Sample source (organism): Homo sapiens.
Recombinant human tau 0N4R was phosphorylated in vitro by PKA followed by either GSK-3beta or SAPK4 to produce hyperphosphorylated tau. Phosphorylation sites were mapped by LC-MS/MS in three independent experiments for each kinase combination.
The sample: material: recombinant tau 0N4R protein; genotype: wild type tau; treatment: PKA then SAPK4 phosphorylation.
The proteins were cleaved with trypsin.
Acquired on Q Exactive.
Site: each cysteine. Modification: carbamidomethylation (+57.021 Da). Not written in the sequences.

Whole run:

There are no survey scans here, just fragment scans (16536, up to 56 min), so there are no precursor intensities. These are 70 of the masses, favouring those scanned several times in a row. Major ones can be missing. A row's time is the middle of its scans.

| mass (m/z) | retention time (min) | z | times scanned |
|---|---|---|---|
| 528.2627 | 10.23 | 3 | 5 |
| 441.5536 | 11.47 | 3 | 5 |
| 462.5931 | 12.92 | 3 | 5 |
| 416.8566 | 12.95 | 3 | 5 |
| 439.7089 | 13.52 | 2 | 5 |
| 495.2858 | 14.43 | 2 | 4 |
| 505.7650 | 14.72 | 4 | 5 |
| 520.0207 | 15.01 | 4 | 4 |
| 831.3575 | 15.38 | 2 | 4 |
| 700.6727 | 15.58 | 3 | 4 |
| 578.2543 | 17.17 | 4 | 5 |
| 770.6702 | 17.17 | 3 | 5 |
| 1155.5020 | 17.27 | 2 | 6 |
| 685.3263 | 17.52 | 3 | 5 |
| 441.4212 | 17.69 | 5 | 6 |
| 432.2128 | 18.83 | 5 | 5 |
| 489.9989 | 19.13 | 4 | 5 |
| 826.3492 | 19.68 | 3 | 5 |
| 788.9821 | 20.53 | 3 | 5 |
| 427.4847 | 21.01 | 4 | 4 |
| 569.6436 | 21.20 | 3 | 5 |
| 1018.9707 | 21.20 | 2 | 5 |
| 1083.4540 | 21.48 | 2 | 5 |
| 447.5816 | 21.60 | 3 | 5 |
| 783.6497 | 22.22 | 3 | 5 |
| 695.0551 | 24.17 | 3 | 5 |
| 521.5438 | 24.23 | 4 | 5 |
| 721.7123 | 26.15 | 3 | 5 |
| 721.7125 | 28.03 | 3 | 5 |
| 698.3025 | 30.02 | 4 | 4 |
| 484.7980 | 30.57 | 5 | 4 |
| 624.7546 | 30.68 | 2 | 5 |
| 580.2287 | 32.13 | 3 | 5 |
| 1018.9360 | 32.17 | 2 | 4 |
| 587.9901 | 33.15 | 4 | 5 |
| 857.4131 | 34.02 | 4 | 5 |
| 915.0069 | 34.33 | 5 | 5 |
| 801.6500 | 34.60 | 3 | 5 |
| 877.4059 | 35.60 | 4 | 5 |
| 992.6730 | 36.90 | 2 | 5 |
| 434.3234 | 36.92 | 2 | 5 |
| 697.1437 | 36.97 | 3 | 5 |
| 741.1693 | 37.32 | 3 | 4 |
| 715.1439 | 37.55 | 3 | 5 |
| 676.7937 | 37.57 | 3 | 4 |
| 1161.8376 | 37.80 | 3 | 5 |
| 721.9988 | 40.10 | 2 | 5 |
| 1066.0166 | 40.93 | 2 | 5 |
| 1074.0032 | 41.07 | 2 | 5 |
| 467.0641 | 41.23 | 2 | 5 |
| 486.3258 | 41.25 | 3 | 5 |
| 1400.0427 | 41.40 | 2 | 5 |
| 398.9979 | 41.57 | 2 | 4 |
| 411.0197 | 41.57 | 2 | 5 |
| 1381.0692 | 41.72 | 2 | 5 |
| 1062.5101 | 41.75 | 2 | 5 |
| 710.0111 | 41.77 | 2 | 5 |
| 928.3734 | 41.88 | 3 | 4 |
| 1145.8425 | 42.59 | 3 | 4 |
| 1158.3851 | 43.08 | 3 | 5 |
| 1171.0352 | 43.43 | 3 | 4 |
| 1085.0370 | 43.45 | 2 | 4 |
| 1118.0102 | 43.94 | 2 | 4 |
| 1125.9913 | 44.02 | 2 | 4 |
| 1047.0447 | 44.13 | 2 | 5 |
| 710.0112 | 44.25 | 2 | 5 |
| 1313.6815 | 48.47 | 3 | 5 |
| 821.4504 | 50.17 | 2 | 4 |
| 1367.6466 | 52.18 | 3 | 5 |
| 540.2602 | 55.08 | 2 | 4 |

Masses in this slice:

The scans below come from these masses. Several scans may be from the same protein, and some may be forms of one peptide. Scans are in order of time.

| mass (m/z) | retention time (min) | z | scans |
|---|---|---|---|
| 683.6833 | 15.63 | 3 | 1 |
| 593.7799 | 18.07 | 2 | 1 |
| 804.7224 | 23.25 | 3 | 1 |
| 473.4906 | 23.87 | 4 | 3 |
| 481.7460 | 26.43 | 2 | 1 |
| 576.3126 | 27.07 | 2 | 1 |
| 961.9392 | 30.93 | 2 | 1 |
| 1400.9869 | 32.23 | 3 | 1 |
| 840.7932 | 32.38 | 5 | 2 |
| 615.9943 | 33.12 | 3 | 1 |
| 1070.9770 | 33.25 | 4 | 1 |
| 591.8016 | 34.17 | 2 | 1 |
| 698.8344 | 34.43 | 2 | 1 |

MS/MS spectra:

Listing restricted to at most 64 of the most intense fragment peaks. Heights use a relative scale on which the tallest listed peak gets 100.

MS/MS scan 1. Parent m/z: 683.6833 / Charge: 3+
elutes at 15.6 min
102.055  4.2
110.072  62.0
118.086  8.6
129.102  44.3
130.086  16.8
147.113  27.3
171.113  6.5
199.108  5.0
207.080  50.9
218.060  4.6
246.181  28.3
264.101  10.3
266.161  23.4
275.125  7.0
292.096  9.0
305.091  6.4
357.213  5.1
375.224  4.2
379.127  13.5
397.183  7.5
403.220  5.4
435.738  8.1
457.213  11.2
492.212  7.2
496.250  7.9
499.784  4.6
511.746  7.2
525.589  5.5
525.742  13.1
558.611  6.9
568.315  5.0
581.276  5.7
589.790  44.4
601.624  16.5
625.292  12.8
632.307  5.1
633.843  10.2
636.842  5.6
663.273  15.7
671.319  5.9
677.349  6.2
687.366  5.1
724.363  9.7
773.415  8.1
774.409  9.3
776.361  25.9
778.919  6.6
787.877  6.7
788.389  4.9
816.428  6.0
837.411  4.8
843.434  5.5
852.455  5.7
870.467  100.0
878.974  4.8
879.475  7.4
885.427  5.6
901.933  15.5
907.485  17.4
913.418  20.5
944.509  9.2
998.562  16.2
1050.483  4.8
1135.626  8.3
Fragment ions: 102.055 is imm(E), 110.072 is imm(H), 129.102 is y1-H2O, 130.086 is y1-NH3, 147.113 is y1, 246.181 is y2, 357.213 is y3-H2O, 375.224 is y3, 435.738 is y7^2, 496.250 is internal KTHE, 581.276 is b10-NH3^2, 589.790 is b10^2, 677.349 is parent-H2O^3, 724.363 is y6-H2O, 837.411 is b14^2, 852.455 is y7-H2O, 870.467 is y7, 901.933 is b15^2
Possible identities: {"KMMSNQYVPVKTHEEVK isolated at M+1": 0.70}
Protein: Uveal autoantigen with coiled-coil domains and ankyrin repeats (UACA, Q9BZF9), if the peptide is right

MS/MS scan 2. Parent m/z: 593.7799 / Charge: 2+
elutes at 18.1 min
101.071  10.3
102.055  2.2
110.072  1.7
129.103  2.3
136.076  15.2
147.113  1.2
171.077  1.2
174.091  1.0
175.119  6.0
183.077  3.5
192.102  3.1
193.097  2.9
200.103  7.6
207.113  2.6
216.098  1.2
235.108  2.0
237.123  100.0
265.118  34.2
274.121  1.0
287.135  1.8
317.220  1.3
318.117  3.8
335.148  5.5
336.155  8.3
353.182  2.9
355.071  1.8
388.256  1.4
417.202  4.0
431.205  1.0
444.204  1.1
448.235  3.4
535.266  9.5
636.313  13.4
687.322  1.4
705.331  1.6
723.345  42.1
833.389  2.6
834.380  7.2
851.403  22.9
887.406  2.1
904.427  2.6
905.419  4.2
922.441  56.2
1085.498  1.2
Fragment ions: 101.071 is imm(Q), 129.103 is y1-H2O, 136.076 is imm(Y), 147.113 is y1, 200.103 is internal AQ, 207.113 is internal YA-CO, 216.098 is internal QS, 235.108 is internal YA, 237.123 is a2, 265.118 is b2, 287.135 is internal AQS, 336.155 is b3, 417.202 is y7-H2O^2, 636.313 is y5, 705.331 is y6-H2O, 723.345 is y6, 833.389 is y7-H2O, 834.380 is y7-NH3, 851.403 is y7, 904.427 is y8-H2O, 905.419 is y8-NH3, 922.441 is y8, 1085.498 is y9
Possible identities: {"TYAQSSKCNK": 0.99}
Protein: B-cell differentiation antigen CD72 (CD72, P21854)

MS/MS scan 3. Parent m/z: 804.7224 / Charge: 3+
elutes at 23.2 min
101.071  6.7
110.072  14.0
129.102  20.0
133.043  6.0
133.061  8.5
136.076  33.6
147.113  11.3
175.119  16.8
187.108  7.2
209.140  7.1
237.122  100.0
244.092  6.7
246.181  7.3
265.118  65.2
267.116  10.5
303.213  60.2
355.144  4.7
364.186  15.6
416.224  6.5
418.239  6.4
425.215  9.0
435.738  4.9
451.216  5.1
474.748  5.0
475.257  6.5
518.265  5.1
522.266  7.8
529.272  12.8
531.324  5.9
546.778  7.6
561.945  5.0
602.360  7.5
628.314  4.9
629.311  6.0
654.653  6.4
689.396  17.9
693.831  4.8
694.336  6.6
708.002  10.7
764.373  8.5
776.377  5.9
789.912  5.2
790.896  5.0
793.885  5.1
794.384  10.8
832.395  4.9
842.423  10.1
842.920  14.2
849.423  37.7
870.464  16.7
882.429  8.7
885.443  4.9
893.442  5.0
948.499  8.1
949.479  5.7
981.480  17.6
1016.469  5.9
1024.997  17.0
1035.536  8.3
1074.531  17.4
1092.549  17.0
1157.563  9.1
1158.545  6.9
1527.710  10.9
Fragment ions: 110.072 is imm(H), 133.043 is imm(C(cam)), 136.076 is imm(Y), 175.119 is y1, 187.108 is internal VS, 237.122 is a2, 265.118 is b2, 303.213 is y2, 364.186 is b3, 418.239 is y3, 425.215 is y7^2, 451.216 is b4, 474.748 is y8^2, 518.265 is y9^2, 531.324 is y4, 546.778 is y10^2, 602.360 is y5, 628.314 is y11^2, 689.396 is y6, 764.373 is y15^2, 832.395 is y7-NH3, 849.423 is y7, 882.429 is y17^2, 885.443 is b8, 948.499 is y8, 981.480 is y19^2, 1016.469 is y20-NH3^2, 1024.997 is y20^2, 1035.536 is y9, 1074.531 is y21^2, 1092.549 is y10, 1157.563 is b12, 1527.710 is y15
Possible identities: {"TYVSPTHVGSGAYGSVCSAIDKR": 0.99}
Protein: Mitogen-activated protein kinase 13 (MAPK13, O15264)

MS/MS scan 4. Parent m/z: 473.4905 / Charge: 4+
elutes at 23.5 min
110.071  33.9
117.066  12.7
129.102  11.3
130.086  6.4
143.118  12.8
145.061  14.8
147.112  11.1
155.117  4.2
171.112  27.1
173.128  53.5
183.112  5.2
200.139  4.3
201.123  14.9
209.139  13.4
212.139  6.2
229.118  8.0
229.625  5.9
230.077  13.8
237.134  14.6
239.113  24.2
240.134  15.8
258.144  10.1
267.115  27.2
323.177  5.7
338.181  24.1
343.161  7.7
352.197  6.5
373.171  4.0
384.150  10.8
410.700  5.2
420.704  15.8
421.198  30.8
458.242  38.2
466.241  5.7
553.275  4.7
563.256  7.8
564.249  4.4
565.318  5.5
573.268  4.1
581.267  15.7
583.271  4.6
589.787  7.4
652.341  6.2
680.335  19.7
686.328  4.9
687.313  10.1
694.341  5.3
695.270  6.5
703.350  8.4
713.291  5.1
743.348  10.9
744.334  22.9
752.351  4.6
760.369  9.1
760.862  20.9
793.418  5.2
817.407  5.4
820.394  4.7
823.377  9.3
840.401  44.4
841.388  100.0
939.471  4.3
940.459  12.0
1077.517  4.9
Fragment ions: no assignments
Possible identities: none found

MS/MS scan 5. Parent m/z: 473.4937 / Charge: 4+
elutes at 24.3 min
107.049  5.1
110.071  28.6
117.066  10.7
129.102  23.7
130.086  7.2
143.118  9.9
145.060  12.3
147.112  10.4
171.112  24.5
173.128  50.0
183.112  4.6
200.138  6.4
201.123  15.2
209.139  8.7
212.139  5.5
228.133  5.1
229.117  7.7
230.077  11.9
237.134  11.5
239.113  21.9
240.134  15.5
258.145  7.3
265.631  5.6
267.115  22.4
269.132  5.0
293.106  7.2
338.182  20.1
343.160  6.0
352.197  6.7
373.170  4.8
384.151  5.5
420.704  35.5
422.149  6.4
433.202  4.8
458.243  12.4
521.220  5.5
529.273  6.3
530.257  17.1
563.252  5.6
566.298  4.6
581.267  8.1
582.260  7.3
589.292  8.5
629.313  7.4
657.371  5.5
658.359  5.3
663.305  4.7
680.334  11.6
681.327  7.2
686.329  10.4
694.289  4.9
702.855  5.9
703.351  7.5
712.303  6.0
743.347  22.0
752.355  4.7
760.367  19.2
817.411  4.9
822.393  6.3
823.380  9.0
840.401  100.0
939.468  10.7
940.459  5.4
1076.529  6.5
Fragment ions: 110.071 is imm(H), 129.102 is y1-H2O, 130.086 is y1-NH3, 147.112 is y1, 173.128 is a2, 183.112 is b2-H2O, 201.123 is b2, 240.134 is b3-H2O, 258.145 is b3, 373.170 is b4, 529.273 is b5, 694.289 is y5
Possible identities: {"SLGDRPTLRTVKHDS(+79.97)K isolated at M+1": 0.35, "SLGDRPT(+79.97)LRTVKHDSK isolated at M+1": 0.05, "SLGDRPTLRT(+79.97)VKHDSK isolated at M+1": 0.05}
Protein: Semaphorin-6B (SEMA6B, Q9H3T3), if the peptide is right

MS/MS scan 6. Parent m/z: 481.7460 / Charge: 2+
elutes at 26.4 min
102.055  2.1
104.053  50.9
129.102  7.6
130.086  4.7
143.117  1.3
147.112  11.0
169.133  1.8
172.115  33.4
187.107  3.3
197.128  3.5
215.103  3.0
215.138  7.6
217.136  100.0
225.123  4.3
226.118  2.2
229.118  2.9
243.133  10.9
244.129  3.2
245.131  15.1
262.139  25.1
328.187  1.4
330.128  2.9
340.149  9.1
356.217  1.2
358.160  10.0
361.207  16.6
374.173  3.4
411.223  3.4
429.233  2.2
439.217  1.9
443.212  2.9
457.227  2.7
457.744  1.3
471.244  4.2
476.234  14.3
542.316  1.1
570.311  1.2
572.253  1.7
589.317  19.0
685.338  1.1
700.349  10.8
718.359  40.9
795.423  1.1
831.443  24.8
Fragment ions: 102.055 is imm(E), 104.053 is imm(M), 129.102 is y1-H2O, 130.086 is y1-NH3, 147.112 is y1, 187.107 is internal DV-CO, 215.103 is internal DV, 215.138 is internal LE-CO, 217.136 is a2, 225.123 is internal LE-H2O, 229.118 is internal LD, 243.133 is internal LE, 244.129 is y2-H2O, 245.131 is b2, 262.139 is y2, 328.187 is internal LDV, 330.128 is internal DVD, 340.149 is internal ELD-H2O, 356.217 is internal LEL, 358.160 is internal ELD, 361.207 is y3, 374.173 is b3, 443.212 is internal LDVD, 457.227 is internal ELDV, 471.244 is internal LELD, 476.234 is y4, 589.317 is y5, 700.349 is y6-H2O, 718.359 is y6, 831.443 is y7
Possible identities: {"MLELDVDK": 0.99}
Protein: Mitogen-activated protein kinase 13 (MAPK13, O15264)

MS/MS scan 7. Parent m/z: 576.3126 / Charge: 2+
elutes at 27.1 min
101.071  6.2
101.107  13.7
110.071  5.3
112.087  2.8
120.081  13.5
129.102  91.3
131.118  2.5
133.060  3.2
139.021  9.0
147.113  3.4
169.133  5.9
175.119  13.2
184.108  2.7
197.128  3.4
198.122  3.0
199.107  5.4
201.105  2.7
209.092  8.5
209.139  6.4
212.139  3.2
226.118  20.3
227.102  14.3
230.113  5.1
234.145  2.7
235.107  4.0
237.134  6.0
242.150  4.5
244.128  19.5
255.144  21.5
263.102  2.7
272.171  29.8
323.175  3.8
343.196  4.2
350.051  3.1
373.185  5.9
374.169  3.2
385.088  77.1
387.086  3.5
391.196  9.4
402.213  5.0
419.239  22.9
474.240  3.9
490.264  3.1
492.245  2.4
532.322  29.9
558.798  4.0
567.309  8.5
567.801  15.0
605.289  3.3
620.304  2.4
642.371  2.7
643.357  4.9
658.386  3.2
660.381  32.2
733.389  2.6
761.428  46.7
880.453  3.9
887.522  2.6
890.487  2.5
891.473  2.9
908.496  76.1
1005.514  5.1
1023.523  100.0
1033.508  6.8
Fragment ions: 101.071 is imm(Q), 101.107 is a1, 112.087 is imm(R-NH3), 120.081 is imm(F), 175.119 is y1, 226.118 is b2-H2O, 227.102 is b2-NH3, 230.113 is internal TQ, 235.107 is internal DF-CO, 242.150 is internal QL, 244.128 is b2, 255.144 is y2-NH3, 263.102 is internal DF, 272.171 is y2, 343.196 is internal TQL, 373.185 is b3-H2O, 374.169 is b3-NH3, 391.196 is b3, 402.213 is y3-NH3, 419.239 is y3, 490.264 is internal FTQL, 492.245 is b4, 532.322 is y4, 567.309 is parent-H2O^2, 567.801 is parent-NH3^2, 620.304 is b5, 643.357 is y5-NH3, 660.381 is y5, 733.389 is b6, 761.428 is y6, 880.453 is b7, 890.487 is y7-H2O, 891.473 is y7-NH3, 908.496 is y7, 1005.514 is y8-H2O, 1023.523 is y8
Possible identities: {"KDFTQLFPR": 0.99}
Protein: Mitogen-activated protein kinase 13 (MAPK13, O15264)

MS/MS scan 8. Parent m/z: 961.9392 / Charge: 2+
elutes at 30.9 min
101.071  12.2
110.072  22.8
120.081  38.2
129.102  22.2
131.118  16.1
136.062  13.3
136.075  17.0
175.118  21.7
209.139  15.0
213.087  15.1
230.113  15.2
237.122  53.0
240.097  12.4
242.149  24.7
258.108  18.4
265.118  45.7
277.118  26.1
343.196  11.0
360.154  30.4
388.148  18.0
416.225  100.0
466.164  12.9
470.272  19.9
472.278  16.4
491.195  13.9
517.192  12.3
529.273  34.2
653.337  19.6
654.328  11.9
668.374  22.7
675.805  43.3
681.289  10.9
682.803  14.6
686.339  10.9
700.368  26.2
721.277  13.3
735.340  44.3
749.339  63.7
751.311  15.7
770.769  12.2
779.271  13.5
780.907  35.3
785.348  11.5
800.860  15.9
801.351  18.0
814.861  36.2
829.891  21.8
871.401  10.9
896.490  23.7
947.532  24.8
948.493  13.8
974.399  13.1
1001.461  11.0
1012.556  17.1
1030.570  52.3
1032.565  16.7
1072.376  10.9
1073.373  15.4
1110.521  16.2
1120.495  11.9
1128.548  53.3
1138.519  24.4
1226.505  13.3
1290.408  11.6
Fragment ions: 110.072 is imm(H), 120.081 is imm(F), 136.075 is imm(Y), 237.122 is a2, 265.118 is b2, 360.154 is internal PDF, 491.195 is internal PDFM, 675.805 is b12^2, 749.339 is b13^2, 785.348 is y6, 801.351 is b7, 814.861 is b14^2, 829.891 is y14^2, 871.401 is b15^2, 1001.461 is b9, 1120.495 is b10-H2O, 1138.519 is b10
Possible identities: {"TYLNGDHVTHPDFMLY": 0.99}
Protein: Glutathione S-transferase class-mu 26 kDa isozyme (P08515, Schistosoma japonicum)

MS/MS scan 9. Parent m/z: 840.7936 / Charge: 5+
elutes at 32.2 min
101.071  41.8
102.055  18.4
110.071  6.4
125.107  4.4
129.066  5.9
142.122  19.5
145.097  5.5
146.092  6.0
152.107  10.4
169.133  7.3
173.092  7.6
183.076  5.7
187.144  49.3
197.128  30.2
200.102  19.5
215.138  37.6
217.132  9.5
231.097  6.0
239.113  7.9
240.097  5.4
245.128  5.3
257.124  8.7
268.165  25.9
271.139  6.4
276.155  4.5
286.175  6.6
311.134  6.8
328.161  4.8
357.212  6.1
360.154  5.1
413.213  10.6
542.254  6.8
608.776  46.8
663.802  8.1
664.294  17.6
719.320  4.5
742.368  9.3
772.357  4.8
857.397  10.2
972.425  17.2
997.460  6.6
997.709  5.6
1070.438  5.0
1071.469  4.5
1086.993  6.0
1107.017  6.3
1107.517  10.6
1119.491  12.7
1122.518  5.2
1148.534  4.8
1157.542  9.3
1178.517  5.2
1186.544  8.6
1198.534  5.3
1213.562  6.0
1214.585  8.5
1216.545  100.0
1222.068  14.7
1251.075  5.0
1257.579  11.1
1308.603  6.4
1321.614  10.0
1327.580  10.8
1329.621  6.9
Fragment ions: 101.071 is imm(Q), 102.055 is imm(E), 110.071 is imm(H), 145.097 is internal TA-CO, 173.092 is internal TA, 187.144 is a2, 197.128 is b2-H2O, 200.102 is internal AQ, 215.138 is b2, 217.132 is internal PF-CO, 231.097 is internal ET, 239.113 is internal TH, 245.128 is internal PF, 257.124 is internal QQ, 268.165 is b3-H2O, 271.139 is internal AAQ, 276.155 is y2, 286.175 is b3, 328.161 is internal AQQ, 357.212 is b4, 360.154 is internal PFD, 413.213 is y3, 542.254 is y4, 608.776 is y10^2, 663.802 is y11-H2O^2, 664.294 is y11-NH3^2, 742.368 is y6, 772.357 is y13^2, 857.397 is y7, 972.425 is y8, 1119.491 is y9, 1198.534 is y10-H2O, 1216.545 is y10, 1327.580 is y11-NH3
Possible identities: {"LTAAQALTHPFFEPFRDPEEETEAQQPFDDSLEHEK": 0.90}
Protein: Mitogen-activated protein kinase 13 (MAPK13, O15264)

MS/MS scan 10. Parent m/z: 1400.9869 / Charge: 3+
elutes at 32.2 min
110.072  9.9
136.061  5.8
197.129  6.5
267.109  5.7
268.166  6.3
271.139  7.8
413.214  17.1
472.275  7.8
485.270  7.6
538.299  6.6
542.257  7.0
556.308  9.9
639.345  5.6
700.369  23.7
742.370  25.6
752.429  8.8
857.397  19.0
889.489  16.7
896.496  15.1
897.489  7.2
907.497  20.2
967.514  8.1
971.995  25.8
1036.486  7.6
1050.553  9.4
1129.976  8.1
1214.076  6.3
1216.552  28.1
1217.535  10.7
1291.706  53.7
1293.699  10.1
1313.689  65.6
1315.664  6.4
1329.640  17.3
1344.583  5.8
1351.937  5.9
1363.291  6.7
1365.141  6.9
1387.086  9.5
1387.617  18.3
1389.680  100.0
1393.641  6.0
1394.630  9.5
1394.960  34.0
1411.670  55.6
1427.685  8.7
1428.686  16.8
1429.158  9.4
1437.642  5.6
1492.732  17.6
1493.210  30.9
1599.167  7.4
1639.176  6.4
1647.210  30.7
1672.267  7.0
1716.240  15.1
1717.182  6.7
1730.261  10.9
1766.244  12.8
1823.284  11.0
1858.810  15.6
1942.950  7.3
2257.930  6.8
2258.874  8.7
Relative to scan 9, this peptide measures about 1.01 Da heavier. The peaks in common include that scan's y3, y4, y6, y7 and y10.
Fragment ions: 110.072 is imm(H), 197.129 is b2-H2O, 268.166 is b3-H2O, 271.139 is internal AAQ, 413.214 is y3, 485.270 is b5, 538.299 is b6-H2O, 542.257 is y4, 556.308 is b6, 742.370 is y6, 752.429 is b8-H2O, 857.397 is y7, 889.489 is b9-H2O, 907.497 is b9, 971.995 is b17^2, 1129.976 is y19^2, 1214.076 is b21^2, 1216.552 is y10, 1344.583 is y11, 1363.291 is y35^3, 1387.617 is y23^2, 1394.960 is parent-H2O^3, 1429.158 is b25^2, 1493.210 is b26^2, 1599.167 is y26^2, 1716.240 is y28^2, 1730.261 is b30^2, 1823.284 is y30^2, 1858.810 is y31^2, 1942.950 is b17
Possible identities: {"LTAAQALTHPFFEPFRDPEEETEAQ(+0.98)QPFDDSLEHEK": 0.75, "LTAAQALTHPFFEPFRDPEEETEAQQ(+0.98)PFDDSLEHEK": 0.10}
Protein: Mitogen-activated protein kinase 13 (MAPK13, O15264)

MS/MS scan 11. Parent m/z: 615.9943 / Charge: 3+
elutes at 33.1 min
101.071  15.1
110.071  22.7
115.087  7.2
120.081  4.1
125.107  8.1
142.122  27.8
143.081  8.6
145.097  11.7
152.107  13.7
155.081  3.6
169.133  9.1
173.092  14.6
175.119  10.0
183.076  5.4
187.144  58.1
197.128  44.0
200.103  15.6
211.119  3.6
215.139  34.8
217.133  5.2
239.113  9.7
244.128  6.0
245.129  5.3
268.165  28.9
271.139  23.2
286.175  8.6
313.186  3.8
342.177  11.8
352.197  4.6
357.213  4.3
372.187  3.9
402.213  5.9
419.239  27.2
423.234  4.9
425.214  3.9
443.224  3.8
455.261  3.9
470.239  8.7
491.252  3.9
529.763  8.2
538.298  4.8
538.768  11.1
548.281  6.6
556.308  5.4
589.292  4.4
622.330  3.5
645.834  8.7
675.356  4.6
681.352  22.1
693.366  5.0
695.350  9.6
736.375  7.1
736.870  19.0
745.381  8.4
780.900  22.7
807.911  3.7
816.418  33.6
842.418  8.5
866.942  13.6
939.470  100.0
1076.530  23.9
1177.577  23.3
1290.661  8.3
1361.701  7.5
Against scan 9, the neutral mass is about 2353.97 Da lighter. Shared peaks include that scan's b2, b3 and b4.
Fragment ions: 101.071 is imm(Q), 110.071 is imm(H), 115.087 is internal AA-CO, 120.081 is imm(F), 143.081 is internal AA, 145.097 is internal TA-CO, 155.081 is internal TA-H2O, 173.092 is internal TA, 175.119 is y1, 187.144 is a2, 197.128 is b2-H2O, 200.103 is internal AQ, 211.119 is internal TH-CO, 215.139 is b2, 217.133 is internal PF-CO, 239.113 is internal TH, 244.128 is internal TAA, 245.129 is internal PF, 268.165 is b3-H2O, 271.139 is internal AAQ, 286.175 is b3, 313.186 is internal QAL, 342.177 is internal AAQA, 352.197 is internal LTH, 357.213 is b4, 372.187 is internal TAAQ, 402.213 is y3-NH3, 419.239 is y3, 423.234 is internal ALTH, 470.239 is y7^2, 529.763 is y8-H2O^2, 538.298 is b6-H2O, 538.768 is y8^2, 548.281 is y4, 556.308 is b6, 589.292 is y9^2, 645.834 is y10^2, 681.352 is y11^2, 695.350 is y5, 736.375 is y12-H2O^2, 736.870 is y12-NH3^2, 745.381 is y12^2, 780.900 is y13^2, 807.911 is y14-NH3^2, 816.418 is y14^2, 842.418 is y6, 866.942 is y15^2, 939.470 is y7, 1076.530 is y8, 1177.577 is y9, 1290.661 is y10, 1361.701 is y11
Possible identities: {"LTAAQALTHPFFEPFR": 0.99}
Protein: Mitogen-activated protein kinase 13 (MAPK13, O15264)

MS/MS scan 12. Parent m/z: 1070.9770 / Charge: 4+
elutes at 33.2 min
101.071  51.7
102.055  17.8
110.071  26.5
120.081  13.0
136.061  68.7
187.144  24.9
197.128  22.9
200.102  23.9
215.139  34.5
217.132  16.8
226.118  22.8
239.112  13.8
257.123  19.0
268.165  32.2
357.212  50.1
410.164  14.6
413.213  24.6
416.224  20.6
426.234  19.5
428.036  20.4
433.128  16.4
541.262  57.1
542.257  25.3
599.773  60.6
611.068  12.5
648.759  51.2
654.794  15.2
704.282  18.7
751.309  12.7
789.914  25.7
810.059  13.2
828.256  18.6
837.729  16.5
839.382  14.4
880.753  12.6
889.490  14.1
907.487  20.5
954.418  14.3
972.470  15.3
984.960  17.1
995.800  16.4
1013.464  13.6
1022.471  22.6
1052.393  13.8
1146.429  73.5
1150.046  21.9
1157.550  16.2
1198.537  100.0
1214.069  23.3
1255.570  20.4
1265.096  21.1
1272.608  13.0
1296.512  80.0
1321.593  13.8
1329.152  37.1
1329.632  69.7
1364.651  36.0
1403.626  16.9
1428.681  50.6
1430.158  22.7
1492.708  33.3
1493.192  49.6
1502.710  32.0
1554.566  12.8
Compared with scan 9, this peptide measures about 80.95 Da heavier. Recurring here: that scan's b2, b4, y3 and y4.
Fragment ions: 101.071 is imm(Q), 102.055 is imm(E), 110.071 is imm(H), 120.081 is imm(F), 187.144 is a2, 197.128 is b2-H2O, 200.102 is internal AQ, 215.139 is b2, 239.112 is internal TH, 268.165 is b3-H2O, 357.212 is b4, 413.213 is y3, 542.257 is y4, 599.773 is y10-H3PO4^2, 648.759 is y10^2, 704.282 is y11-H2O^2, 839.382 is y7-H3PO4, 889.490 is b9-H2O, 907.487 is b9, 954.418 is y8-H3PO4, 995.800 is b26^3, 1052.393 is y8, 1198.537 is y10-H3PO4, 1214.069 is b21^2, 1296.512 is y10, 1364.651 is b24^2, 1428.681 is b25^2, 1493.192 is b26^2
Possible identities: {"LTAAQALTHPFFEPFRDPEEETEAQQ(+0.98)PFDDS(+79.97)LEHEK": 0.75, "LTAAQALTHPFFEPFRDPEEETEAQQPFDDS(+79.97)LEHEK isolated at M+1": 0.10}
Protein: Mitogen-activated protein kinase 13 (MAPK13, O15264), if the peptide is right

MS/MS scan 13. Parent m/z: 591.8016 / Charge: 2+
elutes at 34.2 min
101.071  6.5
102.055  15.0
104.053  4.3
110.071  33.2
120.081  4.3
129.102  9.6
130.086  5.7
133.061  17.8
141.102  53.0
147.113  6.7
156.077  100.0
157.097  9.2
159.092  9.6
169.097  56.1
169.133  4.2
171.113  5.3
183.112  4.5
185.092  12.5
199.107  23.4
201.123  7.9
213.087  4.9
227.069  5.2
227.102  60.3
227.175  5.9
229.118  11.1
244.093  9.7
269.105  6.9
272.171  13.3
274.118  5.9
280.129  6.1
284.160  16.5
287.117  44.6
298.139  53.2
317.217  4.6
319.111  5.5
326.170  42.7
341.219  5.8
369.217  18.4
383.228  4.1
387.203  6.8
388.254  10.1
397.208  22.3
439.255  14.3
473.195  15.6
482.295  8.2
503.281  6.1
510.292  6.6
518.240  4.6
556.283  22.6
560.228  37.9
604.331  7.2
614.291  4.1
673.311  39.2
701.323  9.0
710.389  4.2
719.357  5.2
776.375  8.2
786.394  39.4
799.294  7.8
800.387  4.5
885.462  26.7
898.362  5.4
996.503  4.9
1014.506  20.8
Fragment ions: 102.055 is imm(E), 104.053 is imm(M), 110.071 is imm(H), 141.102 is a2, 156.077 is y1, 159.092 is imm(W), 169.097 is b2, 183.112 is internal LS-H2O, 199.107 is internal PE-CO, 201.123 is internal LS, 227.102 is internal PE, 227.175 is internal IL, 229.118 is internal EV, 269.105 is y2-H2O, 274.118 is internal SW, 280.129 is b3-H2O, 287.117 is y2, 298.139 is b3, 326.170 is internal PEV, 387.203 is internal LSW, 397.208 is b4, 439.255 is internal PEVI, 473.195 is y3, 482.295 is a5, 510.292 is b5, 518.240 is internal LSWM, 556.283 is y9^2, 560.228 is y4, 673.311 is y5, 786.394 is y6, 885.462 is y7, 996.503 is y8-H2O, 1014.506 is y8
Possible identities: {"APEVILSWMH": 0.99}
Protein: Mitogen-activated protein kinase 13 (MAPK13, O15264)

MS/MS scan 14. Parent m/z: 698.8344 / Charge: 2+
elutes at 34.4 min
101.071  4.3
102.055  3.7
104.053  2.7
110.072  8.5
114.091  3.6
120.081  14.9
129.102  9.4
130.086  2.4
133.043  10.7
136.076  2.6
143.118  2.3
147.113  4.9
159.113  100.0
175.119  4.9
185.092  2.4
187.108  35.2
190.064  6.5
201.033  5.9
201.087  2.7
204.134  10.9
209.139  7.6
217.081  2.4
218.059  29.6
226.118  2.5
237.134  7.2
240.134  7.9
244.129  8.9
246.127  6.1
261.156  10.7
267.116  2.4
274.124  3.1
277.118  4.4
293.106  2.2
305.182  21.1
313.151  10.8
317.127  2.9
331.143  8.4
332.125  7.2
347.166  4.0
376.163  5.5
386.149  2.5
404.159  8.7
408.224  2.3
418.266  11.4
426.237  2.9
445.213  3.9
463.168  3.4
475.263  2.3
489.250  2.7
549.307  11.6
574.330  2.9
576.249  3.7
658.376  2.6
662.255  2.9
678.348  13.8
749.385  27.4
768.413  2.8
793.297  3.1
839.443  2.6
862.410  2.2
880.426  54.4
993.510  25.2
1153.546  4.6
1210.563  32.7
Fragment ions: 102.055 is imm(E), 104.053 is imm(M), 129.102 is y1-H2O, 130.086 is y1-NH3, 133.043 is imm(C(cam)), 147.113 is y1, 159.113 is a2, 187.108 is b2, 190.064 is internal GC-CO, 201.087 is internal AE, 204.134 is y2, 218.059 is internal GC, 226.118 is b3-H2O, 244.129 is b3, 305.182 is y3, 317.127 is internal VGC, 331.143 is internal GCI, 332.125 is internal MAE, 376.163 is a4, 386.149 is b4-H2O, 404.159 is b4, 418.266 is y4, 445.213 is internal IMAE, 463.168 is internal MAEM, 549.307 is y5, 678.348 is y6, 749.385 is y7, 862.410 is y8-H2O, 880.426 is y8, 993.510 is y9, 1153.546 is y10, 1210.563 is y11
Possible identities: {"SVGCIMAEMLTGK": 0.95}
Protein: Mitogen-activated protein kinase 13 (MAPK13, O15264) (or a close relative)

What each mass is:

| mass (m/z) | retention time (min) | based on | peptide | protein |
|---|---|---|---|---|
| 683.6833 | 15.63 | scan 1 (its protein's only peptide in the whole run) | KMMSNQYVPVKTHEEVK isolated at M+1 (uncertain) | UACA, if the peptide is right (rests on one peptide) |
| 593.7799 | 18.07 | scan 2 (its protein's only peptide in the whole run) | TYAQSSKCNK | CD72 (rests on one peptide) |
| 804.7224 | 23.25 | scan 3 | TYVSPTHVGSGAYGSVCSAIDKR | MAPK13 |
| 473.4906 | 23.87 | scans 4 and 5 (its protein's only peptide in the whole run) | SLGDRPTLRTVKHDS(+79.97)K isolated at M+1 (only a guess) | SEMA6B, if the peptide is right (rests on one peptide) |
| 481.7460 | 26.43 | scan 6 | MLELDVDK | MAPK13 |
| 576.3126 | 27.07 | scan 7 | KDFTQLFPR | MAPK13 |
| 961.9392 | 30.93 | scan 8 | TYLNGDHVTHPDFMLY | Glutathione S-transferase class-mu 26 kDa isozyme (P08515) |
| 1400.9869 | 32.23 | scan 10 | LTAAQALTHPFFEPFRDPEEETEAQ(+0.98)QPFDDSLEHEK (uncertain) | MAPK13 |
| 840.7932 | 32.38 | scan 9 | LTAAQALTHPFFEPFRDPEEETEAQQPFDDSLEHEK | MAPK13 |
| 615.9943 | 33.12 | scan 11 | LTAAQALTHPFFEPFR | MAPK13 |
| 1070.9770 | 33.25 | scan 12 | LTAAQALTHPFFEPFRDPEEETEAQQ(+0.98)PFDDS(+79.97)LEHEK (uncertain) | MAPK13, if the peptide is right |
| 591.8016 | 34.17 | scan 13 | APEVILSWMH | MAPK13 |
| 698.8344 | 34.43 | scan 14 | SVGCIMAEMLTGK | MAPK13 (or a close relative) |

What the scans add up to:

- Scans 3, 6, 7, 9, 10, 11, 13 and 14: 7 peptides of Mitogen-activated protein kinase 13 (MAPK13, O15264). These scans cover residues 24-46, 190-199, 208-220, 268-276, 288-295 and 297-332 of its 365 residues. 1 of the peptides could also come from a close relative. Scan 12 may belong here too.